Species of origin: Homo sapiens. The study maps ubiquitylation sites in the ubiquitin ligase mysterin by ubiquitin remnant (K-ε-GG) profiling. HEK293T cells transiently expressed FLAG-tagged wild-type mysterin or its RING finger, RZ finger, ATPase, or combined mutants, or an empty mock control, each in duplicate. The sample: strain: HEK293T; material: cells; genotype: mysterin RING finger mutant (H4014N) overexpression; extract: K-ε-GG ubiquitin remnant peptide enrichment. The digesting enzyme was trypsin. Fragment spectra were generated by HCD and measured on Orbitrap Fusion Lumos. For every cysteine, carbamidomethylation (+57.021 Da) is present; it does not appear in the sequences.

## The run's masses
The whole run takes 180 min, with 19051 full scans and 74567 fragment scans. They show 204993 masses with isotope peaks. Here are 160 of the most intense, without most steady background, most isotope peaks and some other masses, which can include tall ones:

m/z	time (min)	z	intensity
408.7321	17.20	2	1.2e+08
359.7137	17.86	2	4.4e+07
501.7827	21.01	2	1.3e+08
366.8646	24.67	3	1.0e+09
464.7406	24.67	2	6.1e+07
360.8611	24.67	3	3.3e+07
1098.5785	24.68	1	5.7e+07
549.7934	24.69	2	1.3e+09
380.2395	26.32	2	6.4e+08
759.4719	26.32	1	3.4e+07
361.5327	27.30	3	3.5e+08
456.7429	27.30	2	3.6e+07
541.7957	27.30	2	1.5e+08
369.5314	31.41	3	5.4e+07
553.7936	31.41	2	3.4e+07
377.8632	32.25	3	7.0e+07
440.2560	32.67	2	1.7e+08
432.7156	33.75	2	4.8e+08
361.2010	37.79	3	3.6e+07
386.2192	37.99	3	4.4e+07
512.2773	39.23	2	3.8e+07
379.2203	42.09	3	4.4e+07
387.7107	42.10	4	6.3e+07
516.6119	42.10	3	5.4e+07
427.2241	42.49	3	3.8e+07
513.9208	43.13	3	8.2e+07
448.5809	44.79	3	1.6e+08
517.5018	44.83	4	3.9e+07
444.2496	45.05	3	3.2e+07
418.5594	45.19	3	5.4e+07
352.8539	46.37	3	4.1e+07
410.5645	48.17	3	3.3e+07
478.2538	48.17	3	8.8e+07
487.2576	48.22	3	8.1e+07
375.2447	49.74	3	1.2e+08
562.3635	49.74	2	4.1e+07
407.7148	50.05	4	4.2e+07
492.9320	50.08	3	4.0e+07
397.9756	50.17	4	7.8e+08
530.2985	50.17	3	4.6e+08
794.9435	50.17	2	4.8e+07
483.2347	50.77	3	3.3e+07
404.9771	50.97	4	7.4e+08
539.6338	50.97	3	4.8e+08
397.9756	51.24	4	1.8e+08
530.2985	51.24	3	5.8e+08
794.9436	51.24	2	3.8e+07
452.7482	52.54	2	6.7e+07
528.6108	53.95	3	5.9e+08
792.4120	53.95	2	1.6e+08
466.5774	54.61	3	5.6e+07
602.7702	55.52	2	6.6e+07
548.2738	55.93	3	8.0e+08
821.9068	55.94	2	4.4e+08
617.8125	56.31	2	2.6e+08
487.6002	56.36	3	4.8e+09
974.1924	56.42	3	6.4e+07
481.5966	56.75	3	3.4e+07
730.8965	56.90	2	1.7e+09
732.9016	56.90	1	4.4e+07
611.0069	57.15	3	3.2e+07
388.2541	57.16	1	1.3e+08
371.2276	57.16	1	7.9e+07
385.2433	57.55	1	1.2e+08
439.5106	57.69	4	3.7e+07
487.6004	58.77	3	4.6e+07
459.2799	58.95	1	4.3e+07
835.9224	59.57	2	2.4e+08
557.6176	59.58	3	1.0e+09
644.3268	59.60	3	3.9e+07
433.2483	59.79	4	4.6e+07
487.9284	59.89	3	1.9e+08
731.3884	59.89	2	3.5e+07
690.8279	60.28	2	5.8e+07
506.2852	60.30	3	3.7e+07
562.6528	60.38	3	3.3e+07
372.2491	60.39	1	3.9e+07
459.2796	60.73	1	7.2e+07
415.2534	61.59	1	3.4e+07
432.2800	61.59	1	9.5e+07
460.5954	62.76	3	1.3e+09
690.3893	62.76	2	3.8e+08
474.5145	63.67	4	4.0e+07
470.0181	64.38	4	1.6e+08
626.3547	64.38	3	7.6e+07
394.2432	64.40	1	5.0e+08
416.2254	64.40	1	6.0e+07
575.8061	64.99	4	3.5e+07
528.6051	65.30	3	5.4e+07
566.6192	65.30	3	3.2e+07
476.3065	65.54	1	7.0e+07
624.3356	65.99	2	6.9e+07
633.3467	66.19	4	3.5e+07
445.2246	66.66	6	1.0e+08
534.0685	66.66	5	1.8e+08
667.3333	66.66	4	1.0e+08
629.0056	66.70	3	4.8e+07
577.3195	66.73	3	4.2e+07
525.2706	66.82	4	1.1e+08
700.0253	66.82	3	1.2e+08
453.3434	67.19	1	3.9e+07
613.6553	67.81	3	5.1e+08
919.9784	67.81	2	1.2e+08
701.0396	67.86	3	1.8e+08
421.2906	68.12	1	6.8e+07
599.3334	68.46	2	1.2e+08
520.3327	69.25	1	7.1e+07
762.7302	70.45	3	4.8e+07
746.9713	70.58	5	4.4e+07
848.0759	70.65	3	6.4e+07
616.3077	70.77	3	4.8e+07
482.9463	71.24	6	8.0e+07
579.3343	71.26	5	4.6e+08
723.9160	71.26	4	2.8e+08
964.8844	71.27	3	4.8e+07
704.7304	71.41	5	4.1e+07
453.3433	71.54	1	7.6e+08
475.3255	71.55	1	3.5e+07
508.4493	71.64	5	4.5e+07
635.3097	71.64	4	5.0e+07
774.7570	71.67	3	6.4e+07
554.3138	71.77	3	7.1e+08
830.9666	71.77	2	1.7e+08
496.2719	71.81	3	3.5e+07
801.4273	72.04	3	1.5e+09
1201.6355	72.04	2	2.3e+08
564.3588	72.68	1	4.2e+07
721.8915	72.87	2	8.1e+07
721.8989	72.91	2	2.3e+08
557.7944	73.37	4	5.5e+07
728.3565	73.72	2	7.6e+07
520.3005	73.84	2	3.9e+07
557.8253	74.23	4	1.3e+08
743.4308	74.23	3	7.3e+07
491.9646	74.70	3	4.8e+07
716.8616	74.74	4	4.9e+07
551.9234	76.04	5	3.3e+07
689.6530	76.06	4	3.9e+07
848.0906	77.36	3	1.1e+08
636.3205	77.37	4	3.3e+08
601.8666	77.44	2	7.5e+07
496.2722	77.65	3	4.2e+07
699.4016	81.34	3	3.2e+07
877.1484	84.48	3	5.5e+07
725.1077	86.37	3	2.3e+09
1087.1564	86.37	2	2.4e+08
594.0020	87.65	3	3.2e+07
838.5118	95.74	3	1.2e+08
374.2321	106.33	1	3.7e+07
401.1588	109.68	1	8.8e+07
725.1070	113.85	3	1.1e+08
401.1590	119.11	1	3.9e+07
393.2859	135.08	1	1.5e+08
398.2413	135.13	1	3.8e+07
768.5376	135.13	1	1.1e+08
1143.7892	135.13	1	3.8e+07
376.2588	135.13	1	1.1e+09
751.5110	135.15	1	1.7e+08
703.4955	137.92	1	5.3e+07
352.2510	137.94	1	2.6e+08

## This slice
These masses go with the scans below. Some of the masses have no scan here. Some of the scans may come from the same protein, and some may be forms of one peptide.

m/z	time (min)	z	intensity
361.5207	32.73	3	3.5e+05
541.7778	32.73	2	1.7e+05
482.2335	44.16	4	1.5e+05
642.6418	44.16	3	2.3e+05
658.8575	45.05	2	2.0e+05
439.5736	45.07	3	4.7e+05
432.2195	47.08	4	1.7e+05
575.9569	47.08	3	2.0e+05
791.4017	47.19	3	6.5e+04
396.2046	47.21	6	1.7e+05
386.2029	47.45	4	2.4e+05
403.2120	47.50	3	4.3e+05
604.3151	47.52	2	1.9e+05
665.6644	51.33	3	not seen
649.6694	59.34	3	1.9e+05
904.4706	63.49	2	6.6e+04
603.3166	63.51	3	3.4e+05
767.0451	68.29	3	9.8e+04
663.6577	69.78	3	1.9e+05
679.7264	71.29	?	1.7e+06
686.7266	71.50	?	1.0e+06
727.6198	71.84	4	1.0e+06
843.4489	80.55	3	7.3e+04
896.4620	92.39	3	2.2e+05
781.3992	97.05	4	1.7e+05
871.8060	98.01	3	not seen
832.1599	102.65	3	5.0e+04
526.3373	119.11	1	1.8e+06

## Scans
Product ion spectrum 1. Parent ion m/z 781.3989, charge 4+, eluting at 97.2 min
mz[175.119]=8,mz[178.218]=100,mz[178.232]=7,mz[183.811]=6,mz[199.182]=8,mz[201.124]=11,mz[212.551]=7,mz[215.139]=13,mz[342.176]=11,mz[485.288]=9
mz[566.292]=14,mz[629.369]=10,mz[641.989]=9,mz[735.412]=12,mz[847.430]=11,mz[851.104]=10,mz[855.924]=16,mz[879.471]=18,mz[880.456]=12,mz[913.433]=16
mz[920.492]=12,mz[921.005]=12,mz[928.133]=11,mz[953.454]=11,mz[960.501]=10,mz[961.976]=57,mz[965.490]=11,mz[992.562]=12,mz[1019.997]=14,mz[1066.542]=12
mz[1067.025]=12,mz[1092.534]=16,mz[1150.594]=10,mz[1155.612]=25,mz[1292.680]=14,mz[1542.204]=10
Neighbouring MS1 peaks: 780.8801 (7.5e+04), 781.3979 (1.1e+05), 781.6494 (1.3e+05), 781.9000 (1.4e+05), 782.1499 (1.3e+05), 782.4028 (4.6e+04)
Peaks accounted for: 175.119 [y1+], 629.369 [y5+], 879.471 [y7+], 992.562 [y8+], 1155.612 [y9+], 1292.680 [y10+], 855.924 [y14++], 913.433 [y15++], 961.976 [y16++], 1092.534 [y18++], 847.430 [y14-NH3++], 953.454 [y16-NH3++], 566.292 [b5-H2O+], 215.139 [a2+], 201.124 [internal LS], 342.176 [internal LNN]
Match: ELNNLLK(gg)FNPDFAEAHYLSYLNNLR
Chance of being right: 0.90
Other possibilities: -
From: Anaphase-promoting complex subunit 5 (ANAPC5, Q9UJX4)

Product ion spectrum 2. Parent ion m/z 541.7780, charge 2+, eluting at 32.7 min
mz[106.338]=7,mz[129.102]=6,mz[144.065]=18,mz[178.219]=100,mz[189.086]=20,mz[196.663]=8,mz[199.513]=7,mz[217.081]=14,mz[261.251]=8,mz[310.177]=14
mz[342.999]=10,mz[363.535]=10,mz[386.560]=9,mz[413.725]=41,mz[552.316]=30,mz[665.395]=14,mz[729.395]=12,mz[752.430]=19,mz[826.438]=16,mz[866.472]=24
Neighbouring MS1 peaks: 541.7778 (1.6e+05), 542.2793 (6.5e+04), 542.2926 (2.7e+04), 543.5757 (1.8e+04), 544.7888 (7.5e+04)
Peaks accounted for: 310.177 [y2+], 552.316 [y3+], 665.395 [y4+], 752.430 [y5+], 866.472 [y6+], 217.081 [b2+], 129.102 [y1-H2O+], 189.086 [a2+]
Match: DTNSIK(gg)YK
Chance of being right: 0.99
Other possibilities: -
From: Gem-associated protein 5 (GEMIN5, Q8TEQ6)

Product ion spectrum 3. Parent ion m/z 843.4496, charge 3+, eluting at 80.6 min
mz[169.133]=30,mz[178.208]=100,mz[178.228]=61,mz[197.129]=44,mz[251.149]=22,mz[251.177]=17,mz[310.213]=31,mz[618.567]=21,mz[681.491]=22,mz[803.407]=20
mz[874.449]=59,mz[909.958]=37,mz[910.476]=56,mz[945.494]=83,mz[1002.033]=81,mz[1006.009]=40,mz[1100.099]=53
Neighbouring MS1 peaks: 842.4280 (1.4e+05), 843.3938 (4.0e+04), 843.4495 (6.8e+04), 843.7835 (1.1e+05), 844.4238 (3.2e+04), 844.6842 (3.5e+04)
Peaks accounted for: 874.449 [y13++], 909.958 [y14++], 945.494 [y15++], 1002.033 [y16++], 1100.099 [y18++], 169.133 [internal PV-CO], 197.129 [internal PV], 310.213 [internal LPV]
Match: ESLPVIAAPSMWTRPQIK(gg)DFK
Chance of being right: 0.50
Other possibilities: ESLPVIAAPSMWTRPQIKDFK(gg) 0.40
From: Golgi resident protein GCP60 (ACBD3, Q9H3P7)

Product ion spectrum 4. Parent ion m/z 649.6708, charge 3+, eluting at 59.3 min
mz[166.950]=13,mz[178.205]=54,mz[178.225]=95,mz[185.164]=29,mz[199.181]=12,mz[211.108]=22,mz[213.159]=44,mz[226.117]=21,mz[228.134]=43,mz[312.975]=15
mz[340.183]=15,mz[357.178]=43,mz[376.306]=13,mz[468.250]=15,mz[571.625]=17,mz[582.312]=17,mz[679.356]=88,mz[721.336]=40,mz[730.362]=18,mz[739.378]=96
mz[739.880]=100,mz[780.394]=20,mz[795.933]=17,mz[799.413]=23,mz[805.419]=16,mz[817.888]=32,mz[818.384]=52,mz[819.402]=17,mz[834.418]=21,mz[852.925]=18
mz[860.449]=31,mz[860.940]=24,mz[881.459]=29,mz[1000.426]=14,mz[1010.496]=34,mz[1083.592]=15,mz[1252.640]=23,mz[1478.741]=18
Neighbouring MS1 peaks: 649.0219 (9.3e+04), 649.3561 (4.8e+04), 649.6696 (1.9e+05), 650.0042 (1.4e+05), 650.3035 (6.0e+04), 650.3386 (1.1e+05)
Peaks accounted for: 582.312 [y4+], 679.356 [y5+], 340.183 [y5++], 780.394 [y6+], 881.459 [y7+], 1010.496 [y8+], 1252.640 [y9+], 739.378 [y11++], 795.933 [y12++], 860.449 [y13++], 228.134 [b2+], 357.178 [b3+], 730.362 [y11-H2O++], 211.108 [b2-NH3+], 226.117 [internal PQ], 468.250 [internal QEIP], 739.880 [y11++ isotope]
Match: VQEIPQK(gg)ETTPFYPR
Chance of being right: 0.99
Other possibilities: -
From: GDP-mannose 4,6 dehydratase (GMDS, O60547)

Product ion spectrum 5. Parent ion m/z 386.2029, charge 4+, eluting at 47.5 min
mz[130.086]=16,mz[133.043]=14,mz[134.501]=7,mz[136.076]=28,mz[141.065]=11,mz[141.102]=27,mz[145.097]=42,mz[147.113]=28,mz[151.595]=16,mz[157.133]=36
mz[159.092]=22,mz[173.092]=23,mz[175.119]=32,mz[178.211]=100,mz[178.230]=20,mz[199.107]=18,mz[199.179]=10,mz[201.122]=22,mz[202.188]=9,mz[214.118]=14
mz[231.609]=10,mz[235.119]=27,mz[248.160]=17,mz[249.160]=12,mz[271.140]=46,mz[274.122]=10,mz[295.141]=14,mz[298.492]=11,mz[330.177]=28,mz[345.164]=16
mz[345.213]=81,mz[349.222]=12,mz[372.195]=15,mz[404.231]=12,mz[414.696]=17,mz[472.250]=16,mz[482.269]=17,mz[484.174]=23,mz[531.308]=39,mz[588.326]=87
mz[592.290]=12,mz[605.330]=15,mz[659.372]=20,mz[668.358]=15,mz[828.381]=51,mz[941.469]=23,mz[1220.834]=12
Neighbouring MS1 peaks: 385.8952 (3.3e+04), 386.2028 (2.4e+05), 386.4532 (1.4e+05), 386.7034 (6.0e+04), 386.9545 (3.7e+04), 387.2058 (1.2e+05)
Peaks accounted for: 147.113 [y1+], 248.160 [y2+], 345.213 [y3+], 482.269 [y4+], 668.358 [y5+], 828.381 [y6+], 414.696 [y6++], 941.469 [y7+], 330.177 [b2+], 130.086 [y1-NH3+], 484.174 [internal CWH], 133.043 [imm. C(cam)], 159.092 [imm. W]
Match: SK(gg)VTALCWHPTK
Chance of being right: 0.99
Other possibilities: -
From: Gem-associated protein 5 (GEMIN5, Q8TEQ6)

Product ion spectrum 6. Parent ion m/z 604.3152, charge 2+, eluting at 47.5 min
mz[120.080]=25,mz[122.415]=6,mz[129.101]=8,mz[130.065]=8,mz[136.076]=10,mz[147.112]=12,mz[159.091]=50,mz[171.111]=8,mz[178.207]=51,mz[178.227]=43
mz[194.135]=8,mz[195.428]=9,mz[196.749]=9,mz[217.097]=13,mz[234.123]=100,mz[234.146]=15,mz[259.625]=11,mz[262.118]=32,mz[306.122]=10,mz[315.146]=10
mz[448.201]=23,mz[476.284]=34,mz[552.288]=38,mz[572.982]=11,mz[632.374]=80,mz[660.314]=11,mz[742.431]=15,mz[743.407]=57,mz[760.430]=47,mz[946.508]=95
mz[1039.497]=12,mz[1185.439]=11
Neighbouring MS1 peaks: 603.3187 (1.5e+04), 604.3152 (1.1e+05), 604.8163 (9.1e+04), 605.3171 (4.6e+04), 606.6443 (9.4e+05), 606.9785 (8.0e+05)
Peaks accounted for: 147.112 [y1+], 234.146 [y2+], 476.284 [y3+], 632.374 [y5+], 760.430 [y6+], 946.508 [y7+], 262.118 [b2+], 448.201 [b3+], 129.101 [y1-H2O+], 742.431 [y6-H2O+], 743.407 [y6-NH3+], 234.123 [a2+], 315.146 [internal WQ], 120.080 [imm. F], 159.091 [imm. W]
Match: NFWQGVK(gg)SK
Chance of being right: 0.99
Other possibilities: -
From: Gem-associated protein 5 (GEMIN5, Q8TEQ6)

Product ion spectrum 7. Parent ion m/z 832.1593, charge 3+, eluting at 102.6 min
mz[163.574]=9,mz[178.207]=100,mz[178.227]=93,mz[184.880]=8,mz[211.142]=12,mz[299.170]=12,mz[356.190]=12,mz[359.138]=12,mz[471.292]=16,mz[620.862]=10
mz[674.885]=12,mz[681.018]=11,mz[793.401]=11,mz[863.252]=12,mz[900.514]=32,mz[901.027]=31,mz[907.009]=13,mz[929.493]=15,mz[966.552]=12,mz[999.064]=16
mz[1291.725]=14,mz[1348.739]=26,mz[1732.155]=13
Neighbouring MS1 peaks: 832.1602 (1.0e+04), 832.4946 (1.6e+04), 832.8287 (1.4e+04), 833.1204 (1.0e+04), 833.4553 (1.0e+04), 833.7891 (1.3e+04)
Peaks accounted for: 966.552 [y7+], 1291.725 [y10+], 1348.739 [y11+], 674.885 [y11++], 900.514 [y15++], 356.190 [b3+], 299.170 [internal LQG]
Match: LNQLLLPLLQGPDITLSK(gg)LYK
Chance of being right: 0.75
Other possibilities: LNQLLLPLLQGPDITLSKLYK(gg) 0.15
From: Anaphase-promoting complex subunit 5 (ANAPC5, Q9UJX4)

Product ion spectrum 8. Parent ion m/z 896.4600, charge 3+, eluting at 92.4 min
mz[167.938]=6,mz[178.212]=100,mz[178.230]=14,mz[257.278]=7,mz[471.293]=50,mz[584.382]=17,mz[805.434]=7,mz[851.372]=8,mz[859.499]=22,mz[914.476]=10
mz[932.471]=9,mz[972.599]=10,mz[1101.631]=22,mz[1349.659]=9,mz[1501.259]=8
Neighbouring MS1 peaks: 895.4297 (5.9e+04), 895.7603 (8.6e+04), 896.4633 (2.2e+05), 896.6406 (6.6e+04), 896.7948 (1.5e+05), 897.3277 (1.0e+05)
Peaks accounted for: 471.293 [y4+], 584.382 [y5+], 859.499 [y7+], 972.599 [y8+], 1101.631 [y9+], 914.476 [b8+]
Match: ADGK(gg)IMALGNEDGSIEIFQIPNLK
Chance of being right: 0.90
Other possibilities: -
From: Gem-associated protein 5 (GEMIN5, Q8TEQ6)

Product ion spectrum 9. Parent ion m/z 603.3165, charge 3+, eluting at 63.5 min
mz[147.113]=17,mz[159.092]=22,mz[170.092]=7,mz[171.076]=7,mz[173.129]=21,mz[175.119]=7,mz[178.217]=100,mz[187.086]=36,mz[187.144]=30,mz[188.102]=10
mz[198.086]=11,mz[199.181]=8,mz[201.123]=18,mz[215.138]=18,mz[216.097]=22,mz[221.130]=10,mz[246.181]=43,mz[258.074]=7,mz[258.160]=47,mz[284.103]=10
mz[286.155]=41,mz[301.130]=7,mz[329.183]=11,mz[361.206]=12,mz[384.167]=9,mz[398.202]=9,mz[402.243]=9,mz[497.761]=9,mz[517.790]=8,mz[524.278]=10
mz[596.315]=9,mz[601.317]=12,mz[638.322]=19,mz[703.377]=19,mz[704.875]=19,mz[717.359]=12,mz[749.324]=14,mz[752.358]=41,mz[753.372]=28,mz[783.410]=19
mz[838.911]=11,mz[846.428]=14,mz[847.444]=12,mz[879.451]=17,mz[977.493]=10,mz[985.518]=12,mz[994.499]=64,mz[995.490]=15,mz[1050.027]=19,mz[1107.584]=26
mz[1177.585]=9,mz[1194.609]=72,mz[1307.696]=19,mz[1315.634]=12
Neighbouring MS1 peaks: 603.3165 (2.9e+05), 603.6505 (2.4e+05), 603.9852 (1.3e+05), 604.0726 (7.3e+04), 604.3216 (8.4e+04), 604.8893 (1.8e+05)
Peaks accounted for: 147.113 [y1+], 246.181 [y2+], 361.206 [y3+], 524.278 [y4+], 638.322 [y5+], 752.358 [y6+], 994.499 [y7+], 1107.584 [y8+], 1194.609 [y9+], 1307.696 [y10+], 704.875 [y11++], 286.155 [b2+], 1177.585 [y9-NH3+], 753.372 [y12-NH3++], 846.428 [y13-NH3++], 596.315 [b5-H2O+], 258.160 [a2+], 173.129 [internal LS-CO], 187.144 [internal TL-CO], 188.102 [internal NT-CO], 198.086 [internal NT-H2O], 201.123 [internal LS], 215.138 [internal TL], 216.097 [internal NT], 301.130 [internal WN], 329.183 [internal NTL], 159.092 [imm. W]
Match: VWNTLSIK(gg)NNYDVK
Chance of being right: 0.99
Other possibilities: -
From: Gem-associated protein 5 (GEMIN5, Q8TEQ6)

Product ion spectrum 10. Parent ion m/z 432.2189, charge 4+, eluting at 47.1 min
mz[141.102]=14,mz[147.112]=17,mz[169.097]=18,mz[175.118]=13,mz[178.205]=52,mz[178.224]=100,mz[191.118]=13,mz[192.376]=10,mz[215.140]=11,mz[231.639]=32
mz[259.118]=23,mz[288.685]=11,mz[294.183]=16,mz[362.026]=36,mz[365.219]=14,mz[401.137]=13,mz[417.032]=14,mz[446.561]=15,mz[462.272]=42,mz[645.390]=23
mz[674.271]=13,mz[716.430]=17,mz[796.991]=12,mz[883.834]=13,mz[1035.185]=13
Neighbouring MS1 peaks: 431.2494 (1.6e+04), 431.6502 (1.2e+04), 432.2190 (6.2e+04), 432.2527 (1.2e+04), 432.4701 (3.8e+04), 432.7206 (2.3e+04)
Peaks accounted for: 147.112 [y1+], 294.183 [y2+], 365.219 [y3+], 462.272 [y4+], 231.639 [y4++]
Match: DK(gg)LGDHQSPATPAFK
Chance of being right: 0.90
Other possibilities: -
From: Gem-associated protein 5 (GEMIN5, Q8TEQ6)

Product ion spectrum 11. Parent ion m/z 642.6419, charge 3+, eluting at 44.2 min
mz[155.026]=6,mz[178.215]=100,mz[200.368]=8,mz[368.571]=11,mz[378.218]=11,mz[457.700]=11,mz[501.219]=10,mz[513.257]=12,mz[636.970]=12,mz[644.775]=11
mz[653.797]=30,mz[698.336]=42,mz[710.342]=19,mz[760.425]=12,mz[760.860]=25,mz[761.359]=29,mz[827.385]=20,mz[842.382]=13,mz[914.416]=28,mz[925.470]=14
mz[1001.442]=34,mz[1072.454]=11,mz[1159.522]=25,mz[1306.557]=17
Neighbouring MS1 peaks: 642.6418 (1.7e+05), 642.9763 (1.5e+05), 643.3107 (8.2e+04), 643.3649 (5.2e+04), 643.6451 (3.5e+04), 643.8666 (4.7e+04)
Peaks accounted for: 513.257 [y4+], 698.336 [y6+], 827.385 [y7+], 914.416 [y8+], 457.700 [y8++], 1001.442 [y9+], 501.219 [y9++], 1159.522 [y11+], 1306.557 [y12+], 653.797 [y12++], 710.342 [y13++], 760.860 [y14++], 842.382 [y15++], 925.470 [b7+], 644.775 [y12-H2O++], 378.218 [a2+], 636.970 [precursor-NH3+++], 761.359 [y14++ isotope]
Match: K(gg)YTLFSASSEGQNHSR
Chance of being right: 0.99
Other possibilities: -
From: Gem-associated protein 5 (GEMIN5, Q8TEQ6)

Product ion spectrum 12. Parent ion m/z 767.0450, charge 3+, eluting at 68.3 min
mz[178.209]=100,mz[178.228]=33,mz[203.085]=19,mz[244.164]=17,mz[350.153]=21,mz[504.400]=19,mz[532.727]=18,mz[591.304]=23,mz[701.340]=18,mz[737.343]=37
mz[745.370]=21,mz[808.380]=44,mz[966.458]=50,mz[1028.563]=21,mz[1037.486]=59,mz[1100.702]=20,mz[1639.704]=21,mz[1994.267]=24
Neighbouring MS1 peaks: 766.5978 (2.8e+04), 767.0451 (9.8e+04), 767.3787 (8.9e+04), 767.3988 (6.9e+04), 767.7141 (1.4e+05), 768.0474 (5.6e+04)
Peaks accounted for: 244.164 [y2+], 737.343 [y6+], 808.380 [y7+], 966.458 [y9+], 1037.486 [y10+], 203.085 [b2+], 350.153 [b3+]
Match: AMFLVAK(gg)CQVASAASYDQPK
Chance of being right: 0.90
Other possibilities: -
From: Anaphase-promoting complex subunit 5 (ANAPC5, Q9UJX4)

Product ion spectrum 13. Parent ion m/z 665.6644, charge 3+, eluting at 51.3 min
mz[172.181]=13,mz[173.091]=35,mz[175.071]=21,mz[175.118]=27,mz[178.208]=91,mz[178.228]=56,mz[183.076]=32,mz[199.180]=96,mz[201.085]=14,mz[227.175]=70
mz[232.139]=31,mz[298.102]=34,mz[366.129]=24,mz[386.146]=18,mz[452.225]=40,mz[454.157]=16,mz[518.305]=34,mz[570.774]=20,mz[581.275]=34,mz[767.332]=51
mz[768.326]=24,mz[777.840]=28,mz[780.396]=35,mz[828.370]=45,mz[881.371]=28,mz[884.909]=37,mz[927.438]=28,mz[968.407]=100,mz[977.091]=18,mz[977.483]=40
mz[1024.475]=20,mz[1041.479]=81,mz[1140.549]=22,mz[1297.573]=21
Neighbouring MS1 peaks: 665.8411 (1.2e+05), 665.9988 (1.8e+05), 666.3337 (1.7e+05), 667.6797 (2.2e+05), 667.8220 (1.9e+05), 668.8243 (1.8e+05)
Peaks accounted for: 175.118 [y1+], 232.139 [y2+], 452.225 [y4+], 581.275 [y5+], 767.332 [y7+], 881.371 [y8+], 968.407 [y9+], 1297.573 [y11+], 777.840 [y14++], 828.370 [y15++], 884.909 [y16++], 227.175 [b2+], 199.180 [a2+], 173.091 [internal AE-CO], 183.076 [internal AE-H2O], 201.085 [internal AE]
Match: LILTGAESK(gg)SNGEEGYGR
Chance of being right: 0.99
Other possibilities: -
From: Anaphase-promoting complex subunit 5 (ANAPC5, Q9UJX4)

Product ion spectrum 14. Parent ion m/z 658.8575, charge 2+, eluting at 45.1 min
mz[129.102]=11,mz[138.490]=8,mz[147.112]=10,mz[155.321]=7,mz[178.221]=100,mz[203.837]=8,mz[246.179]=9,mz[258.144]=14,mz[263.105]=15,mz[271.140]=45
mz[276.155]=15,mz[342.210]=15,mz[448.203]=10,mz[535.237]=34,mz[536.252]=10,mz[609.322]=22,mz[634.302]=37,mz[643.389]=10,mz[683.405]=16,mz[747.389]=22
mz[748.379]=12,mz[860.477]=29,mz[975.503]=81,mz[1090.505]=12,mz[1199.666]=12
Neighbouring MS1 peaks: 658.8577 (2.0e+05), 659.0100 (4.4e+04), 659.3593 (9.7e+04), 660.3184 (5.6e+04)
Peaks accounted for: 147.112 [y1+], 276.155 [y2+], 448.203 [y4+], 535.237 [y5+], 634.302 [y6+], 747.389 [y7+], 860.477 [y8+], 975.503 [y9+], 609.322 [y10++], 342.210 [b2+], 683.405 [b5+], 129.102 [y1-H2O+], 258.144 [y2-H2O+]
Match: VK(gg)DLIVSGDEK
Chance of being right: 0.99
Other possibilities: -
From: Gem-associated protein 5 (GEMIN5, Q8TEQ6)

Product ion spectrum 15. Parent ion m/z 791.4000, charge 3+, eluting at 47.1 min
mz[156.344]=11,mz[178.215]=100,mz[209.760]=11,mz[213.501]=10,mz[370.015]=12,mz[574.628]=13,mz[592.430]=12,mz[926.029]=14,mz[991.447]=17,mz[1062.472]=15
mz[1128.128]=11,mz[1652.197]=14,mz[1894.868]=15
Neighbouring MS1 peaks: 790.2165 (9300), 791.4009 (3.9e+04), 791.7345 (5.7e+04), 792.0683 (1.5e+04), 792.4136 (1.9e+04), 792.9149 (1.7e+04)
Peaks accounted for: 991.447 [y8+], 1062.472 [y9+]
Match: TLSGHTAK(gg)ITSVAWSPHHDGR
Chance of being right: 0.60
Other possibilities: another sequence or form 0.40
From: Gem-associated protein 5 (GEMIN5, Q8TEQ6), if the peptide is right

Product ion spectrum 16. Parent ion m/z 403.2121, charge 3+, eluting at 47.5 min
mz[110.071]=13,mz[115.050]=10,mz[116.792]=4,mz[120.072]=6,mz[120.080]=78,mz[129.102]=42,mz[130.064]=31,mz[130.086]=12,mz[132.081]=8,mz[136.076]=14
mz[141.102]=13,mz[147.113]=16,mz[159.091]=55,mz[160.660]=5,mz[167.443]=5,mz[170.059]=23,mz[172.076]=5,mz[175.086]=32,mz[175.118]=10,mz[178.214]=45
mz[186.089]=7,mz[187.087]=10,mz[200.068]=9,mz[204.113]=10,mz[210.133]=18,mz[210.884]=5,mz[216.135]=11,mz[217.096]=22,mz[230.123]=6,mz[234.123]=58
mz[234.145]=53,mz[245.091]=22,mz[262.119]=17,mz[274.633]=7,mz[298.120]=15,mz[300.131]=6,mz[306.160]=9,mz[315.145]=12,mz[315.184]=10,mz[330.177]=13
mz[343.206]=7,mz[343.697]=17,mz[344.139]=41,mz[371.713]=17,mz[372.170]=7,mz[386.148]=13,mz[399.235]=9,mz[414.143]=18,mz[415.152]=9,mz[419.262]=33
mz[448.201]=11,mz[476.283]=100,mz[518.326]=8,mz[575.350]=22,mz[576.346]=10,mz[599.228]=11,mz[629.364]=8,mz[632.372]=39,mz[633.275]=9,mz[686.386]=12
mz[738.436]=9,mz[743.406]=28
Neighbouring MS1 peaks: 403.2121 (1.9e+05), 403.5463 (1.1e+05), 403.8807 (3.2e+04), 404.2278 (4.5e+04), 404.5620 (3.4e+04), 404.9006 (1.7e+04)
The same neutral mass as scan 6, at another charge and at about the same time. The peaks in common include scan 6's b2+, b3+, y1+, y2+, y3+ and y5+.
Peaks accounted for: 147.113 [y1+], 234.145 [y2+], 476.283 [y3+], 575.350 [y4+], 632.372 [y5+], 262.119 [b2+], 448.201 [b3+], 633.275 [b5+], 129.102 [y1-H2O+], 130.086 [y1-NH3+], 216.135 [y2-H2O+], 743.406 [y6-NH3+], 371.713 [y6-H2O++], 245.091 [b2-NH3+], 234.123 [a2+], 186.089 [internal QG], 315.145 [internal WQ], 330.177 [internal K(gg)S], 399.235 [internal GVK(gg)], 120.080 [imm. F], 159.091 [imm. W]
Match: NFWQGVK(gg)SK
Chance of being right: 0.99
Other possibilities: -
From: Gem-associated protein 5 (GEMIN5, Q8TEQ6)

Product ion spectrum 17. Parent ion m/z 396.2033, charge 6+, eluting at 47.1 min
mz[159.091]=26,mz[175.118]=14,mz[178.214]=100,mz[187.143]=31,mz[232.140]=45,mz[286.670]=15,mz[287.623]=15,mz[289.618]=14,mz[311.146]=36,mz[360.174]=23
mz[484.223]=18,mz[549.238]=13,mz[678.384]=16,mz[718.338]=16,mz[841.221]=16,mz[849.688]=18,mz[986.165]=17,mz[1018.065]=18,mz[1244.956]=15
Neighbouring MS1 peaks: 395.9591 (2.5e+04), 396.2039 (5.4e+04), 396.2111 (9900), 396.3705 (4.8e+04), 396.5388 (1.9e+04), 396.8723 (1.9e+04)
Peaks accounted for: 175.118 [y1+], 232.140 [y2+], 484.223 [y4+], 311.146 [y5++], 718.338 [y6+], 187.143 [a2+], 159.091 [imm. W]
Match: TLSGHTAK(gg)ITSVAWSPHHDGR
Chance of being right: 0.90
Other possibilities: -
From: Gem-associated protein 5 (GEMIN5, Q8TEQ6)

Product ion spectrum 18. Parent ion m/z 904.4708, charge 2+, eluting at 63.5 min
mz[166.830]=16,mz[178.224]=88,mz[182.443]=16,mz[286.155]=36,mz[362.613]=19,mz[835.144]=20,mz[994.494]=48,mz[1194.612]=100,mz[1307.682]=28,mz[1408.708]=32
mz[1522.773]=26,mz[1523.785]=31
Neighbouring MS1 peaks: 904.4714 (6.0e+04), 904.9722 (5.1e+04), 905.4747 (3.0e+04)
The same neutral mass as scan 9, at another charge and at about the same time. The peaks in common include that scan's b2+, y7+, y9+ and y10+.
Peaks accounted for: 994.494 [y7+], 1194.612 [y9+], 1307.682 [y10+], 1522.773 [y12+], 286.155 [b2+], 1523.785 [y12+ isotope]
Match: VWNTLSIK(gg)NNYDVK
Chance of being right: 0.80
Other possibilities: VWNTLSIKNNYDVK(gg) 0.10
From: Gem-associated protein 5 (GEMIN5, Q8TEQ6)

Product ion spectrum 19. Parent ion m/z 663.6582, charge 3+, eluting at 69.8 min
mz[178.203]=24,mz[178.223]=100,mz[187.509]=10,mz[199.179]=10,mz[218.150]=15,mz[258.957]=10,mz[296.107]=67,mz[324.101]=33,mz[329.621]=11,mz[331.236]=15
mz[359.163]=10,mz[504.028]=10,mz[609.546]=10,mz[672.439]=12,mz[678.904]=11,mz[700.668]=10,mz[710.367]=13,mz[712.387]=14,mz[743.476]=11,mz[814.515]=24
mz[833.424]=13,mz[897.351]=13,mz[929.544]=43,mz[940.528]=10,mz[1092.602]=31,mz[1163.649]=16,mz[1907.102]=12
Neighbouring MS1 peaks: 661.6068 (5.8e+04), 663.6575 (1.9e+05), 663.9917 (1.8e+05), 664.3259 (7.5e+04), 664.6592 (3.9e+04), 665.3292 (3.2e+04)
Peaks accounted for: 218.150 [y2+], 331.236 [y3+], 672.439 [y5+], 743.476 [y6+], 814.515 [y7+], 929.544 [y8+], 1092.602 [y9+], 1163.649 [y10+], 833.424 [y15++], 324.101 [b2+], 897.351 [b8+], 296.107 [a2+]
Match: CYLGATCAYDAAK(gg)VLAK
Chance of being right: 0.99
Other possibilities: -
From: Gem-associated protein 5 (GEMIN5, Q8TEQ6)

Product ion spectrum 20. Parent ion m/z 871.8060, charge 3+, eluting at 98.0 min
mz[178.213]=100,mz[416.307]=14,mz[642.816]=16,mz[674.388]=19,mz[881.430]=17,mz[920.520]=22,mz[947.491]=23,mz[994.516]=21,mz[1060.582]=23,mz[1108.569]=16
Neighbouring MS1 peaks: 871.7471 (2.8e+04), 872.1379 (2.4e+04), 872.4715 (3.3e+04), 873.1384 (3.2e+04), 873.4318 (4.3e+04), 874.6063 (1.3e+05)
Peaks accounted for: 674.388 [y6+], 947.491 [y8+], 1060.582 [y9+], 920.520 [b8+]
Match: LRPEDPVLK(gg)DLYLSWGTVLER
Chance of being right: 0.60
Other possibilities: another sequence or form 0.40
From: Gem-associated protein 5 (GEMIN5, Q8TEQ6), if the peptide is right

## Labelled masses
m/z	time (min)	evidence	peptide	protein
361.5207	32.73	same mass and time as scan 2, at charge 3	DTNSIK(gg)YK	GEMIN5
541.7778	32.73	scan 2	DTNSIK(gg)YK	GEMIN5
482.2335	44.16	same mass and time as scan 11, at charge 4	K(gg)YTLFSASSEGQNHSR	GEMIN5
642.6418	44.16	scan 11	K(gg)YTLFSASSEGQNHSR	GEMIN5
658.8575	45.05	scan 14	VK(gg)DLIVSGDEK	GEMIN5
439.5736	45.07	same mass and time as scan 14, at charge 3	VK(gg)DLIVSGDEK	GEMIN5
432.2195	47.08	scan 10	DK(gg)LGDHQSPATPAFK	GEMIN5
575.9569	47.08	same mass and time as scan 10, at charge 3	DK(gg)LGDHQSPATPAFK	GEMIN5
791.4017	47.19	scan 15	TLSGHTAK(gg)ITSVAWSPHHDGR (uncertain)	GEMIN5, if the peptide is right
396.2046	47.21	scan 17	TLSGHTAK(gg)ITSVAWSPHHDGR	GEMIN5
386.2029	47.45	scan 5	SK(gg)VTALCWHPTK	GEMIN5
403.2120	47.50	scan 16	NFWQGVK(gg)SK	GEMIN5
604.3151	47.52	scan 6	NFWQGVK(gg)SK	GEMIN5
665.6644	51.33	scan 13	LILTGAESK(gg)SNGEEGYGR	ANAPC5
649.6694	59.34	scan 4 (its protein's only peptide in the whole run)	VQEIPQK(gg)ETTPFYPR	GMDS (rests on one peptide)
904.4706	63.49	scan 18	VWNTLSIK(gg)NNYDVK (site uncertain)	GEMIN5
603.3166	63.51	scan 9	VWNTLSIK(gg)NNYDVK	GEMIN5
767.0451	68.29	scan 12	AMFLVAK(gg)CQVASAASYDQPK	ANAPC5
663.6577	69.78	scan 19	CYLGATCAYDAAK(gg)VLAK	GEMIN5
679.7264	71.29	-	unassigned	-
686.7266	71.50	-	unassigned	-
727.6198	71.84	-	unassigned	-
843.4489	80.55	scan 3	ESLPVIAAPSMWTRPQIK(gg)DFK (site uncertain)	ACBD3
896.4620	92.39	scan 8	ADGK(gg)IMALGNEDGSIEIFQIPNLK	GEMIN5
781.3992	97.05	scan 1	ELNNLLK(gg)FNPDFAEAHYLSYLNNLR	ANAPC5
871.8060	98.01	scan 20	LRPEDPVLK(gg)DLYLSWGTVLER (uncertain)	GEMIN5, if the peptide is right
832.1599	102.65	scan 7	LNQLLLPLLQGPDITLSK(gg)LYK (site uncertain)	ANAPC5
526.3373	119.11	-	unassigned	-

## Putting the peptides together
- Scans 1, 7, 12 and 13: 4 peptides of Anaphase-promoting complex subunit 5 (ANAPC5, Q9UJX4). These scans cover residues 60-80, 239-263, 281-298 and 663-682 of its 755 residues.
- Scans 2, 5, 6, 8, 9, 10, 11, 14, 16, 17, 18 and 19: 10 peptides of Gem-associated protein 5 (GEMIN5, Q8TEQ6). These scans cover residues 121-131, 320-335, 406-438, 528-535, 546-569, 634-654, 1045-1061 and 1260-1274 of its 1508 residues. Scans 15 and 20 may belong here too.